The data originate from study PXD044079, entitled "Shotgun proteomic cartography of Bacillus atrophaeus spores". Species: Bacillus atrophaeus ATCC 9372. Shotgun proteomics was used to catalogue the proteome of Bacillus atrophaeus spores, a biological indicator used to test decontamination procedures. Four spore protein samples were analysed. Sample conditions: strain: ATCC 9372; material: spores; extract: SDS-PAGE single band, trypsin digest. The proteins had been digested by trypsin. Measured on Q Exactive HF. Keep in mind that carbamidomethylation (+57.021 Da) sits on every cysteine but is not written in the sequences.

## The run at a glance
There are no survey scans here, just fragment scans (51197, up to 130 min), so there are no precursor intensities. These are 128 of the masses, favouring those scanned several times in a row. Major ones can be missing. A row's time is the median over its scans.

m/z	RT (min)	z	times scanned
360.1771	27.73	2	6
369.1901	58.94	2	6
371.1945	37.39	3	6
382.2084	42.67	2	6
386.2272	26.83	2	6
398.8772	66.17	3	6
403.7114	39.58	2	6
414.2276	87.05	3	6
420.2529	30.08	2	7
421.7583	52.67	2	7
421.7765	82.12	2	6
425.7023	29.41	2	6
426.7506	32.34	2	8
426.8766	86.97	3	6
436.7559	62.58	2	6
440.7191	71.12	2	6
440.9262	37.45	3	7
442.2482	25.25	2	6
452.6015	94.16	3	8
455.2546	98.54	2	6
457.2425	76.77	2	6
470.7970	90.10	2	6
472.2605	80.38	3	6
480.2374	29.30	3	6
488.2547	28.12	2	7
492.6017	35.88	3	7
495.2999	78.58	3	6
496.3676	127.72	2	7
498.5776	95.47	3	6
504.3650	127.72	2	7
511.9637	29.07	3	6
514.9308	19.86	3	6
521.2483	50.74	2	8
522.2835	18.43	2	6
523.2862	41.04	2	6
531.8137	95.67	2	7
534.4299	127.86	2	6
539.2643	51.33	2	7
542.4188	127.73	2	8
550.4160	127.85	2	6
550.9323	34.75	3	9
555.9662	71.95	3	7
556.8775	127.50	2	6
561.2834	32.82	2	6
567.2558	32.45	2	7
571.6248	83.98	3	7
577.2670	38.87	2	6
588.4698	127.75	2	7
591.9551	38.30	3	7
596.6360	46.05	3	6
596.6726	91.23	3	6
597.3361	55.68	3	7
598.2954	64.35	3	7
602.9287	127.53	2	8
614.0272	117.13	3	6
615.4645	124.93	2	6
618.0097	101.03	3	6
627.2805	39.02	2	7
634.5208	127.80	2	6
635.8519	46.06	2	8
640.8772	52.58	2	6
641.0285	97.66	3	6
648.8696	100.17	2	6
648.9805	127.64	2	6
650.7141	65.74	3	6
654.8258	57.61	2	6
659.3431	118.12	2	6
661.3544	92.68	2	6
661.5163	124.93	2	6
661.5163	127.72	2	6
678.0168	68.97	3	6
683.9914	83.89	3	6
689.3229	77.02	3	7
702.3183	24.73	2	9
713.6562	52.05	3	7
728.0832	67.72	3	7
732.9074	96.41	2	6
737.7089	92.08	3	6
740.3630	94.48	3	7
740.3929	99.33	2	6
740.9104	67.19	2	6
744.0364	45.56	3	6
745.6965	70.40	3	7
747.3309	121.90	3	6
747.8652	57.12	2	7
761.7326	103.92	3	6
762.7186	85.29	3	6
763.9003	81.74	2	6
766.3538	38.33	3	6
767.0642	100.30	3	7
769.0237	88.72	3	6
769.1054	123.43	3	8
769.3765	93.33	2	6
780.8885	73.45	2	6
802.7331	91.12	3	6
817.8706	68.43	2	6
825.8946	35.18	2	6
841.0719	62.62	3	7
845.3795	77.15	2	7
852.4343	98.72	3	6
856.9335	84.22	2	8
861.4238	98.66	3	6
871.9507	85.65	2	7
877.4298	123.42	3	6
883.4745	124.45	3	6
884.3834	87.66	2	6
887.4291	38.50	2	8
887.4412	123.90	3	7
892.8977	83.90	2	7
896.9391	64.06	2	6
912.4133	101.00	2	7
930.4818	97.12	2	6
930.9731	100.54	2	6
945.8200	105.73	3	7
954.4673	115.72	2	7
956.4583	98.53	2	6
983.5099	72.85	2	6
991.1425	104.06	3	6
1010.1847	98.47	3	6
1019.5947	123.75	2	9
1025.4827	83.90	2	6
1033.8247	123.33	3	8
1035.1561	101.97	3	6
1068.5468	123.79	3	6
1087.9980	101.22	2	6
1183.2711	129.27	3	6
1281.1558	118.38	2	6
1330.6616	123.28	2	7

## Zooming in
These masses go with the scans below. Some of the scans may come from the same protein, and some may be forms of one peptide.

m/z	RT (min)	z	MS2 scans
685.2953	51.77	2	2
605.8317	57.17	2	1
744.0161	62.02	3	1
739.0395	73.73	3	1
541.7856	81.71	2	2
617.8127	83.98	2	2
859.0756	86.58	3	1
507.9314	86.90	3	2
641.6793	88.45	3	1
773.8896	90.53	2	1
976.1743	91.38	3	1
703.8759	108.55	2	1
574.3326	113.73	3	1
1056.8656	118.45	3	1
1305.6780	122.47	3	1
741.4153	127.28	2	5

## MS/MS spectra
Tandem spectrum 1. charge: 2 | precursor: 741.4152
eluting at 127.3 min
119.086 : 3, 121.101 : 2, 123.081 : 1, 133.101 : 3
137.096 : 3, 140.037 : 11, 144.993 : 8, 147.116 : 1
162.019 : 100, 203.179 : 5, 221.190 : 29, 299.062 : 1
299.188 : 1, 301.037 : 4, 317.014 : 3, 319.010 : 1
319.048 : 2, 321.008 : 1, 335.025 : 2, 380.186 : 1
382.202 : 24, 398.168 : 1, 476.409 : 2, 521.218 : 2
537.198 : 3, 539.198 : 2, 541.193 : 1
Possible sequences:
1. GVNHIYQALKPGGK, 30%
Fragment ions: none made

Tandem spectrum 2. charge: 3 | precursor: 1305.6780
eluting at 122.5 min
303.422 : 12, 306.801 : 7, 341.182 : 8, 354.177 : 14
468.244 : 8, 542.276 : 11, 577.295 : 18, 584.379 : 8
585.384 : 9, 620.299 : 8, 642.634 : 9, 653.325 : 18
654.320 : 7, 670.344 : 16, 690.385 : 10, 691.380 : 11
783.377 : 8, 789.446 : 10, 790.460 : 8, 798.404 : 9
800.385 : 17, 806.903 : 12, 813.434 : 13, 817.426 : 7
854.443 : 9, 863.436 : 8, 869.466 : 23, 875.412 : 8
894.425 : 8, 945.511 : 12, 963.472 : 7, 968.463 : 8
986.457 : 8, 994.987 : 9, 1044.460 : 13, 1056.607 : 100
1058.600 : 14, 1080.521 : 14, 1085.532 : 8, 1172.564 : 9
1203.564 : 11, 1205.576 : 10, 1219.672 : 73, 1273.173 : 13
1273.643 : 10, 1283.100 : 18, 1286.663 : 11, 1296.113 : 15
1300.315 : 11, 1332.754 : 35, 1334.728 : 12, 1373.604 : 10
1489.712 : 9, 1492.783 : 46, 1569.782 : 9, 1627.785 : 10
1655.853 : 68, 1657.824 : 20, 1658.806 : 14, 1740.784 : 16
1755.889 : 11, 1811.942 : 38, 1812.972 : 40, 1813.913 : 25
Possible sequences:
1. NGTVLNAFKPELSNGSLMDIGVYCIYPAVVLFGEPK selected as M+2, 85%
Fragment ions:
354.177: b4-H2O
468.244: b5-NH3
577.295: y5
653.325: b7-NH3
670.344: b7
690.385: y6
789.446: y7
800.385: b8-NH3
806.903: b16-NH3²⁺
817.426: b8
863.436: b17-NH3²⁺
869.466: y15-NH3²⁺
945.511: b9
994.987: b19²⁺
1056.607: y10
1219.672: y11
1332.754: y12
1492.783: y13
1655.853: y14
1657.824: y30²⁺
1811.942: y16

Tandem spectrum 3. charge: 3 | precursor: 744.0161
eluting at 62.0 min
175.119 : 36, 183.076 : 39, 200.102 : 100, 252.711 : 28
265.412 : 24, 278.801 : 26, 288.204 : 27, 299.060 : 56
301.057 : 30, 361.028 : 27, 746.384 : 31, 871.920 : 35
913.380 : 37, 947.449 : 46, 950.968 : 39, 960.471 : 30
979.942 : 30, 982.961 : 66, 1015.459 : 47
Possible sequences: no confident match

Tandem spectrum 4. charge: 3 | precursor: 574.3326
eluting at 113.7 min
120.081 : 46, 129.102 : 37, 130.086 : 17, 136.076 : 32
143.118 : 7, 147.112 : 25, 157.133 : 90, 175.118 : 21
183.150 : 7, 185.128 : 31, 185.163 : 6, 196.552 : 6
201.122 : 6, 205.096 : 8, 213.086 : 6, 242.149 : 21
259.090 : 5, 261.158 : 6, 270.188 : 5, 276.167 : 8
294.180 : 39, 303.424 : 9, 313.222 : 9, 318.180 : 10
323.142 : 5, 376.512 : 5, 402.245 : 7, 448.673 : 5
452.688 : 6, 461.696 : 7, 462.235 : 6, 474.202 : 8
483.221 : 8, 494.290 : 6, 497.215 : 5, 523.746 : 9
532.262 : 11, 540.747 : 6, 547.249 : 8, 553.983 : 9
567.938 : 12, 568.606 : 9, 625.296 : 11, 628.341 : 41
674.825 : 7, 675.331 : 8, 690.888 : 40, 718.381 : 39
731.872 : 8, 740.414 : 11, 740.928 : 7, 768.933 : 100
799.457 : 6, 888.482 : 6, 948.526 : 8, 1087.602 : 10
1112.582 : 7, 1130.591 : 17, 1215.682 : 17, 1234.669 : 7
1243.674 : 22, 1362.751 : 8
Possible sequences:
1. ALGVFERPLLMSIFK, 90%
Fragment ions:
120.081: F immonium
129.102: y1-H2O
130.086: y1-NH3
147.112: y1
157.133: a2
185.128: b2
201.122: internal-SI
242.149: b3
261.158: internal-IF
294.180: y2
494.290: y4
690.888: y11²⁺
740.414: y12²⁺
768.933: y13²⁺
1215.682: y10-H2O
1362.751: y11-H2O

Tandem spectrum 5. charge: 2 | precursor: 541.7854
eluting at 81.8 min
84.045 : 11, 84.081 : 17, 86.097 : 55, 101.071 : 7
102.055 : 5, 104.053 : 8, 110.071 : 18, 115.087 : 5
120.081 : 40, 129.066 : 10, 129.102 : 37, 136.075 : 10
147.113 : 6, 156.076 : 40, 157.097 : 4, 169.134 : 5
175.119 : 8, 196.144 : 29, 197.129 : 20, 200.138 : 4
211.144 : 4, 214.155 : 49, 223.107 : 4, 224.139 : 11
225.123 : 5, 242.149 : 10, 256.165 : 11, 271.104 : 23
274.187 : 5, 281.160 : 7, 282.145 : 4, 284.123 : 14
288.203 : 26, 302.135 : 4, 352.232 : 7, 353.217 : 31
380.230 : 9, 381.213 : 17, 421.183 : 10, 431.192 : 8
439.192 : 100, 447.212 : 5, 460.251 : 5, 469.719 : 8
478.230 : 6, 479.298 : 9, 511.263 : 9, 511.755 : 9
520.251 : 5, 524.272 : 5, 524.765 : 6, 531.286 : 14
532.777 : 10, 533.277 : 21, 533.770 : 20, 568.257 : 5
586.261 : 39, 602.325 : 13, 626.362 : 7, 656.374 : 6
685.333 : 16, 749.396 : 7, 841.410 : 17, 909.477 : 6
Possible sequences:
1. QIGVVFPADH, 99%
Fragment ions:
84.045: Q-NH3 immonium
86.097: L/I immonium
101.071: a1
110.071: H immonium
120.081: F immonium
129.102: internal-GV-CO
156.076: y1
157.097: internal-GV
214.155: a2
224.139: b2-H2O
225.123: b2-NH3
242.149: b2
256.165: internal-GVV
271.104: y2
281.160: b3-H2O
282.145: b3-NH3
284.123: internal-PAD
380.230: b4-H2O
381.213: b4-NH3
421.183: y4-H2O
431.192: internal-FPAD
439.192: y4
479.298: b5-H2O
532.777: precursor-H2O²⁺
586.261: y5
626.362: b6-H2O
685.333: y6
909.477: b9-H2O
Probable second peptide in the scan: METKVDGIFAAGDIR (3+), giving y1 175.119, y2 288.203, y4 460.251, y5 531.286, y6 602.325, y7 749.396

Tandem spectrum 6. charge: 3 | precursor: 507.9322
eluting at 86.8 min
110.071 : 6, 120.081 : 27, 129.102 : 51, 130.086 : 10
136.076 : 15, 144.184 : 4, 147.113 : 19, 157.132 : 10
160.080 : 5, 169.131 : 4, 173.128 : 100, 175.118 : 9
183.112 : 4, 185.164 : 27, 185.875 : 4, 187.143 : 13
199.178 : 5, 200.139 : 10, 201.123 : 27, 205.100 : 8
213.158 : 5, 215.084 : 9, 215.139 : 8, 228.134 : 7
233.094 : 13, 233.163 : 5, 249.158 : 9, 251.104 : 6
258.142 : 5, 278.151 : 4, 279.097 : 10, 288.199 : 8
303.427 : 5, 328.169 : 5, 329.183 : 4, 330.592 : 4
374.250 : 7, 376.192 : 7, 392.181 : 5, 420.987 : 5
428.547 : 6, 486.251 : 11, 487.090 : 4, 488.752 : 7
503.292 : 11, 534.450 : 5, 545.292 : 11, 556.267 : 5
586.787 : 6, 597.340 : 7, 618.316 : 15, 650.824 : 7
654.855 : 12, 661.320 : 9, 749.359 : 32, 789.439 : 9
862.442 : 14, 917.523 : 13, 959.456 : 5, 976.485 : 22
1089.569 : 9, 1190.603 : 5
Possible sequences:
1. SLMTLNIMDEARK, 99%
Fragment ions:
129.102: y1-H2O
130.086: y1-NH3
147.113: y1
173.128: a2
183.112: b2-H2O
187.143: internal-TL-CO
200.139: internal-LN-CO
201.123: b2
205.100: internal-MT-CO
215.084: internal-MT-H2O
215.139: internal-TL
228.134: internal-LN
233.094: internal-MT
329.183: internal-TLN
374.250: y3
488.752: y8²⁺
503.292: y4
545.292: y9²⁺
618.316: y5
749.359: y6
862.442: y7
959.456: y8-NH3
976.485: y8
1089.569: y9

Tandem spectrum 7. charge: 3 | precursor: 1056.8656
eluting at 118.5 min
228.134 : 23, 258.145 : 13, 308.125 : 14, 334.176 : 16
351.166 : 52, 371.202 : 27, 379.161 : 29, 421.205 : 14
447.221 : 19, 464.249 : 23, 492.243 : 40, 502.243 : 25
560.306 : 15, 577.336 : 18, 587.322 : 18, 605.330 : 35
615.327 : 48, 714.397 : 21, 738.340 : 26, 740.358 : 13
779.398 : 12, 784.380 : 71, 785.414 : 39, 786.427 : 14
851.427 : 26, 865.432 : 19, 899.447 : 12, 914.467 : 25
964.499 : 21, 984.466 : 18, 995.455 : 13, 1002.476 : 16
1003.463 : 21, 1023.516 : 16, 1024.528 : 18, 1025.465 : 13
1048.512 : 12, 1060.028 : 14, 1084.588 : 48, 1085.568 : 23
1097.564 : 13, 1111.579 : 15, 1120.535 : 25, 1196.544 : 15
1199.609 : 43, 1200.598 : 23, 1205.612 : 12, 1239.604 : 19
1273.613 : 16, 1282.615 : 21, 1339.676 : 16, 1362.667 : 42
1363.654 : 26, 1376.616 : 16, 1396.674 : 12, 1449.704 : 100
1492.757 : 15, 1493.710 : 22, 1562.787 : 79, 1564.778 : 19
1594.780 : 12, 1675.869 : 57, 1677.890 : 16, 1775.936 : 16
Possible sequences:
1. ASGYLLSSGVDGEGTVILSYDGLEAVLMHSK, 99%
Fragment ions:
258.145: internal-GTV
308.125: internal-SGY
334.176: internal-GYL
351.166: a4
371.202: y3
379.161: b4
421.205: internal-SGYL
464.249: a5
492.243: b5
502.243: y4
577.336: a6
587.322: b6-H2O
605.330: b6
615.327: y5
714.397: y6
779.398: b8
914.467: y8
1060.028: y20²⁺
1084.588: y10
1199.609: y11
1273.613: y25-H2O²⁺
1282.615: y25²⁺
1362.667: y12
1376.616: b15-H2O
1449.704: y13
1493.710: b16
1562.787: y14
1675.869: y15

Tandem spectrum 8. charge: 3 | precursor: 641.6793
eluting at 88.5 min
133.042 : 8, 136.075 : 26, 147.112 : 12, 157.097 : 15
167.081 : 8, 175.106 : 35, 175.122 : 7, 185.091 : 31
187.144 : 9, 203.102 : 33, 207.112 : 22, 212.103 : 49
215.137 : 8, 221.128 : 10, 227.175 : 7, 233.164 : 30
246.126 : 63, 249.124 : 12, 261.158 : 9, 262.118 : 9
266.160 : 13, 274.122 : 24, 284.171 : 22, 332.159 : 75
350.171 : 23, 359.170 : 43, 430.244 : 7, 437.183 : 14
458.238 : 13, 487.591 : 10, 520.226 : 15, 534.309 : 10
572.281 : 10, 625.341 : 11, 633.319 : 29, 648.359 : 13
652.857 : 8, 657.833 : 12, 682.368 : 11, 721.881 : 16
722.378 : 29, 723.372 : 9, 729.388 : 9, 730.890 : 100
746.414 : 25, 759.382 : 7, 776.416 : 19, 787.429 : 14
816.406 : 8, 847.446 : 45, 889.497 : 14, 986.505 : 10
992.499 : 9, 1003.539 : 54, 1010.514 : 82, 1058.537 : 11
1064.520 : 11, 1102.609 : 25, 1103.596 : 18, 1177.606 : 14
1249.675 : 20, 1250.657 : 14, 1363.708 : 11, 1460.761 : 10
Possible sequences:
1. TTFLPNFVNIQNHIHK, 99%
Fragment ions:
147.112: y1
175.106: a2
185.091: b2-H2O
203.102: b2
212.103: internal-PN
221.128: internal-TF-CO
233.164: internal-FL-CO
249.124: internal-TF
261.158: internal-FL
262.118: internal-NF
266.160: y2-H2O
284.171: y2
332.159: b3-H2O
350.171: b3
359.170: internal-PNF
458.238: internal-PNFV
534.309: y4
572.281: internal-PNFVN
625.341: y10²⁺
648.359: y5
682.368: y11²⁺
722.378: y12-NH3²⁺
730.890: y12²⁺
759.382: y6-NH3
776.416: y6
787.429: y13²⁺
889.497: y7
986.505: y8-NH3
1003.539: y8
1102.609: y9
1249.675: y10
1363.708: y11
1460.761: y12

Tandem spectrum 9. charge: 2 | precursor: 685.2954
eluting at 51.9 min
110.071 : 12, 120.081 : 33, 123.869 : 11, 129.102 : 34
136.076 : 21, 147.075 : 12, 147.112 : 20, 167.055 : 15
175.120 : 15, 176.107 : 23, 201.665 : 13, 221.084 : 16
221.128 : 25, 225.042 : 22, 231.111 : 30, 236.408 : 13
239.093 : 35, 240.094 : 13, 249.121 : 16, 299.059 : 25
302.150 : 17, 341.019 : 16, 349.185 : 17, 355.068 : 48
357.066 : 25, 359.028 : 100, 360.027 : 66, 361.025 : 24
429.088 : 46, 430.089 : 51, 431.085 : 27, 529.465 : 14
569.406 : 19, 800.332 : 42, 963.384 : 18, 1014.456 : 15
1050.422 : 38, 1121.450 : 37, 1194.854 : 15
Possible sequences:
1. FTASYCQYSSR, 99%
Fragment ions:
120.081: F immonium
136.076: Y immonium
175.120: y1
221.128: a2
231.111: b2-H2O
249.121: b2
302.150: b3-H2O
349.185: y3
800.332: y6
963.384: y7
1050.422: y8
1121.450: y9

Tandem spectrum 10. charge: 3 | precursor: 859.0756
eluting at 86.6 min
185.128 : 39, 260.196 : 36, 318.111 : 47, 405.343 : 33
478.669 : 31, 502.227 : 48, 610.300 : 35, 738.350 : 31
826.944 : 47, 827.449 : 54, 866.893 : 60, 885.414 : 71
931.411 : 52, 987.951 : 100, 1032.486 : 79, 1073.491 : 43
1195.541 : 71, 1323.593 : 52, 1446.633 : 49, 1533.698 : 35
Possible sequences:
1. AIMDAVLEAQSPDEKAEQCNDLK, 90%
Fragment ions:
185.128: b2
260.196: y2
318.111: internal-MDA
502.227: b5
866.893: y15²⁺
931.411: y16²⁺
987.951: y17²⁺
1446.633: y12
1533.698: y13
Probable second peptide in the scan: TM[Oxidation]M[Oxidation]QYFFQSSNFR (2+), giving y6 738.350, y7 885.414, y8 1032.486, y9 1195.541

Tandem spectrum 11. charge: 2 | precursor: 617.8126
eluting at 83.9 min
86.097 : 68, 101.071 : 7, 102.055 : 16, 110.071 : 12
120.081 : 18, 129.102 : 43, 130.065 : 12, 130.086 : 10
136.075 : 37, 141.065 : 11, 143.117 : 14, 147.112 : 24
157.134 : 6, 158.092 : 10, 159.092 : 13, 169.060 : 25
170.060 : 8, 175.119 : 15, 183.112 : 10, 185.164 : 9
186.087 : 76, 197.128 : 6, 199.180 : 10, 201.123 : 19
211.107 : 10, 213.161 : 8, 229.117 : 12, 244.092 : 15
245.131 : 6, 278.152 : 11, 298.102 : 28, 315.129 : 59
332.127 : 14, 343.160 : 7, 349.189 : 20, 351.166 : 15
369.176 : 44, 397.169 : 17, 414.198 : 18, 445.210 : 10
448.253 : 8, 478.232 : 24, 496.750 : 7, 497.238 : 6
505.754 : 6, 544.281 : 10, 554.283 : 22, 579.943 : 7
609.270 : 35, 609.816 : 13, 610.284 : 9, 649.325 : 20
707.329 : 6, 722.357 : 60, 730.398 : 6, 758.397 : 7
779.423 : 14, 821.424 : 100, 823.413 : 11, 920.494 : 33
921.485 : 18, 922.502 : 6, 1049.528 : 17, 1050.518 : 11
Possible sequences:
1. ANEVVLMEAMK, 99%
Fragment ions:
86.097: L/I immonium
102.055: E immonium
129.102: y1-H2O
130.086: y1-NH3
147.112: y1
158.092: a2
169.060: b2-NH3
185.164: internal-VL-CO
186.087: b2
201.123: internal-EV-CO
211.107: internal-EV-H2O
213.161: internal-VL
229.117: internal-EV
244.092: internal-NE
245.131: internal-LM
278.152: y2
298.102: b3-NH3
315.129: b3
332.127: internal-MEA
343.160: internal-NEV
349.189: y3
397.169: b4-NH3
414.198: b4
445.210: internal-LMEA
478.232: y4
609.270: y5
722.357: y6
821.424: y7
920.494: y8
1049.528: y9

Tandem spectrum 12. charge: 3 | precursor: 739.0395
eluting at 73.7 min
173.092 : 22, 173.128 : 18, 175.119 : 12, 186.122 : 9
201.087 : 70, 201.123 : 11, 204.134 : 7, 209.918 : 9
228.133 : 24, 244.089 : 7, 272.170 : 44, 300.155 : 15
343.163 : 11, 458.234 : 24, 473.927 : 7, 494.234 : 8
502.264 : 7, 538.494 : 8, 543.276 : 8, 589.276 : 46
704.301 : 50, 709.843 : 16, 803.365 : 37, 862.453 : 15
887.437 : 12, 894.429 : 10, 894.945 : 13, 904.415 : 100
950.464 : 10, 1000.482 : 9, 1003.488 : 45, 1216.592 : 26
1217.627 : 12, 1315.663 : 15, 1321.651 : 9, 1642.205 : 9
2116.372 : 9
Possible sequences:
1. AEVQTADGKVNVVTVDMGEPR, 99%
Fragment ions:
173.092: a2
173.128: internal-VT-CO
175.119: y1
186.122: internal-GK
201.087: b2
201.123: internal-VT
228.133: internal-VQ
272.170: y2
300.155: b3
458.234: y4
543.276: y10-NH3²⁺
589.276: y5
704.301: y6
803.365: y7
904.415: y8
1003.488: y9
1216.592: y11
1315.663: y12

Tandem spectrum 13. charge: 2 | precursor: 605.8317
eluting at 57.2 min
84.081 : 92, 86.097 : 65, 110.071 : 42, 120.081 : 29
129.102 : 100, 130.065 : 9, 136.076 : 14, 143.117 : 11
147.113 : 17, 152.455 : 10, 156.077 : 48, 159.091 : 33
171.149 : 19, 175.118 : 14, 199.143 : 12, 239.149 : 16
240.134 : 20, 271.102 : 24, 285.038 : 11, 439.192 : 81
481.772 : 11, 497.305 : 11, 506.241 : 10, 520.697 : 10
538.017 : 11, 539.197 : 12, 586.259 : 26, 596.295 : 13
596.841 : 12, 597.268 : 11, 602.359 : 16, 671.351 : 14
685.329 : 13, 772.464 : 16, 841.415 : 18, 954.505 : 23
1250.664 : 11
Relative to scan 5, the neutral mass is about 128.09 Da heavier. The peaks in common include that scan's y1, y2, y4, y5 and y6.
Possible sequences:
1. KQIGVVFPADH, 99%
Fragment ions:
84.081: K-NH3 immonium
86.097: L/I immonium
110.071: H immonium
120.081: F immonium
156.077: y1
171.149: internal-VV-CO
199.143: internal-VV
239.149: b2-H2O
240.134: b2-NH3
271.102: y2
439.192: y4
586.259: y5
685.329: y6
772.464: b7
841.415: y8
954.505: y9

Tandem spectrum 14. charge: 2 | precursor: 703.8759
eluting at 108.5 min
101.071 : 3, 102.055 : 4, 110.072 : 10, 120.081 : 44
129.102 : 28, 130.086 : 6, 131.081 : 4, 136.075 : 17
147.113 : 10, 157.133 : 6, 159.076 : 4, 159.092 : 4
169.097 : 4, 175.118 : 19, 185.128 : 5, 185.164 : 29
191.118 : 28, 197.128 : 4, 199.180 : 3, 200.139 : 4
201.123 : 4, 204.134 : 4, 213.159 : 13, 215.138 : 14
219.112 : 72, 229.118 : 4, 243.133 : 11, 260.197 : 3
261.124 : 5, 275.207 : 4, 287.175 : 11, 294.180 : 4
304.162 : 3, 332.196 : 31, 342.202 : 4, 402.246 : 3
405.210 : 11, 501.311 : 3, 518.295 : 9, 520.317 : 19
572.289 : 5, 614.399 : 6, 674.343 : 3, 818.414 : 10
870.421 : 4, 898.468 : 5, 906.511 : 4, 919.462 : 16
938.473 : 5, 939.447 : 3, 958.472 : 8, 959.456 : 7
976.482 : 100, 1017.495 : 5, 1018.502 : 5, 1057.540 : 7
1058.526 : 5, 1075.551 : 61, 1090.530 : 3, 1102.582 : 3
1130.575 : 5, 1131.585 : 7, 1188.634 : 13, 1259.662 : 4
Possible sequences:
1. FAIVGTNWITER, 99%
Fragment ions:
102.055: E immonium
120.081: F immonium
131.081: internal-GT-CO
157.133: internal-AI-CO
159.076: internal-GT
159.092: W immonium
175.118: y1
185.128: internal-AI
185.164: internal-IV-CO
191.118: a2
197.128: internal-IT-H2O
213.159: internal-IV
215.138: internal-IT
219.112: b2
304.162: y2
332.196: b3
405.210: y3
518.295: y4
818.414: y6
919.462: y7
958.472: y8-H2O
959.456: y8-NH3
976.482: y8
1057.540: y9-H2O
1058.526: y9-NH3
1075.551: y9
1188.634: y10
1259.662: y11

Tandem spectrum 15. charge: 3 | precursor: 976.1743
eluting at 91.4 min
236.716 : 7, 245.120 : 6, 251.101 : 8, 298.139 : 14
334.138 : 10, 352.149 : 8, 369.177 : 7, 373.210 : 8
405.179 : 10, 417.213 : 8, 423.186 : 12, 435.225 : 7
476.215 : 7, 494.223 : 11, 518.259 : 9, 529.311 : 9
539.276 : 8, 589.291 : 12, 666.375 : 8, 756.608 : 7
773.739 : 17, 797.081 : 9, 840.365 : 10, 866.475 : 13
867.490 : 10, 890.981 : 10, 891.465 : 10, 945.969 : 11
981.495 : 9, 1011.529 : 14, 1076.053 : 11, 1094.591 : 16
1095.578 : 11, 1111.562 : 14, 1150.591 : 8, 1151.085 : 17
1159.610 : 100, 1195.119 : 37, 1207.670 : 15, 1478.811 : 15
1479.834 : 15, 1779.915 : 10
Possible sequences:
1. IATSYAPAEIQGEDGTIILDTVHRPEK selected as M+2, 90%
Fragment ions:
251.101: internal-SY
298.139: internal-PAE
334.138: internal-TSY-H2O
352.149: internal-TSY
369.177: internal-APAE
373.210: b4
423.186: internal-ATSY
518.259: b5-H2O
529.311: y4
589.291: b6-H2O
666.375: y5
866.475: y7
945.969: y17-NH3²⁺
981.495: y8
1094.591: y9
1150.591: y21-H2O²⁺
1151.085: y21-NH3²⁺
1159.610: y21²⁺
1195.119: y22²⁺
1207.670: y10
1478.811: y13
1779.915: y16

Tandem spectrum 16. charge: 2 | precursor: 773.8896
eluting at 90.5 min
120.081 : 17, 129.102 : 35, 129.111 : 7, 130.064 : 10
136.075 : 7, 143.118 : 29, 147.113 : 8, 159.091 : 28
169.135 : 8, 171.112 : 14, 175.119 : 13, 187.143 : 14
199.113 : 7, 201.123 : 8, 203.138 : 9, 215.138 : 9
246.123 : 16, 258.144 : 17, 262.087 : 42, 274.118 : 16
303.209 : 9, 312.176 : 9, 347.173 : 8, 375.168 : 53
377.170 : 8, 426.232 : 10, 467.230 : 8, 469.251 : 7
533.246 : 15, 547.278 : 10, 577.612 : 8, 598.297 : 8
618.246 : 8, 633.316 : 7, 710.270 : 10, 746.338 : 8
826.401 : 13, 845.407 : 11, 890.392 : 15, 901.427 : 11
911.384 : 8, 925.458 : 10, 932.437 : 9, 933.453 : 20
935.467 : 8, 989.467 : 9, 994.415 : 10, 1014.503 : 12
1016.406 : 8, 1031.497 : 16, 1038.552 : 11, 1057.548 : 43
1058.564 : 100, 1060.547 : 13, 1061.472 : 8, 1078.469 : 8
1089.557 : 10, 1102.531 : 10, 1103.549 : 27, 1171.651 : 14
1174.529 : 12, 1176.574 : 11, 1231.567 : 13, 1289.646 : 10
Possible sequences:
1. AVSWTEDEKANLLA, 90%
Fragment ions:
143.118: a2
159.091: W immonium
171.112: b2
203.138: y2
258.144: b3
1103.549: y10
1231.567: b11
1289.646: y11

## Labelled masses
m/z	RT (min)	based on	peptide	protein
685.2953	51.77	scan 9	FTASYCQYSSR	Enzyme involved in biofilm formation (A0ABM5M0D0)
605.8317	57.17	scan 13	KQIGVVFPADH	Enzyme involved in biofilm formation (A0ABM5M0D0)
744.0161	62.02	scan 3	unknown	-
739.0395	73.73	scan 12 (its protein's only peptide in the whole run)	AEVQTADGKVNVVTVDMGEPR	dapF (rests on one peptide)
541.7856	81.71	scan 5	QIGVVFPADH	Enzyme involved in biofilm formation (A0ABM5M0D0)
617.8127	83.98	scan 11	ANEVVLMEAMK	Enzyme involved in biofilm formation (A0ABM5M0D0)
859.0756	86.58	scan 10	AIMDAVLEAQSPDEKAEQCNDLK	mtnW
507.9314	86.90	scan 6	SLMTLNIMDEARK	Enzyme involved in biofilm formation (A0ABM5M0D0)
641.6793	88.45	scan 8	TTFLPNFVNIQNHIHK	Enzyme involved in biofilm formation (A0ABM5M0D0)
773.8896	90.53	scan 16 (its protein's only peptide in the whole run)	AVSWTEDEKANLLA	Acyl-CoA thioesterase (A0ABN3ZB03) (rests on one peptide)
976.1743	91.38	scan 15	IATSYAPAEIQGEDGTIILDTVHRPEK selected as M+2	Enzyme involved in biofilm formation (A0ABM5M0D0)
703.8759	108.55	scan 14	FAIVGTNWITER	Enzyme involved in biofilm formation (A0ABM5M0D0)
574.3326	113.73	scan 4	ALGVFERPLLMSIFK	mtnW
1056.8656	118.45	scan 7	ASGYLLSSGVDGEGTVILSYDGLEAVLMHSK	Enzyme involved in biofilm formation (A0ABM5M0D0)
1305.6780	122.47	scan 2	NGTVLNAFKPELSNGSLMDIGVYCIYPAVVLFGEPK selected as M+2	Enzyme involved in biofilm formation (A0ABM5M0D0)
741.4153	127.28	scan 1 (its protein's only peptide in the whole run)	GVNHIYQALKPGGK (only a guess)	Methyltransferase (A0ABN3ZHV6), if the peptide is right (rests on one peptide)

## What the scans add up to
- Scans 2, 5, 6, 7, 8, 9, 11, 13, 14 and 15: 10 peptides of Enzyme involved in biofilm formation (BATR1942_13405, A0ABM5M0D0). These scans cover residues 4-15, 112-138, 145-155, 161-196, 200-257 and 305-327 of its 327 residues.
- Scans 4 and 10: 2 peptides of 2,3-diketo-5-methylthiopentyl-1-phosphate enolase (mtnW, A0ABN3Z766). These scans cover residues 127-141 and 371-393 of its 405 residues.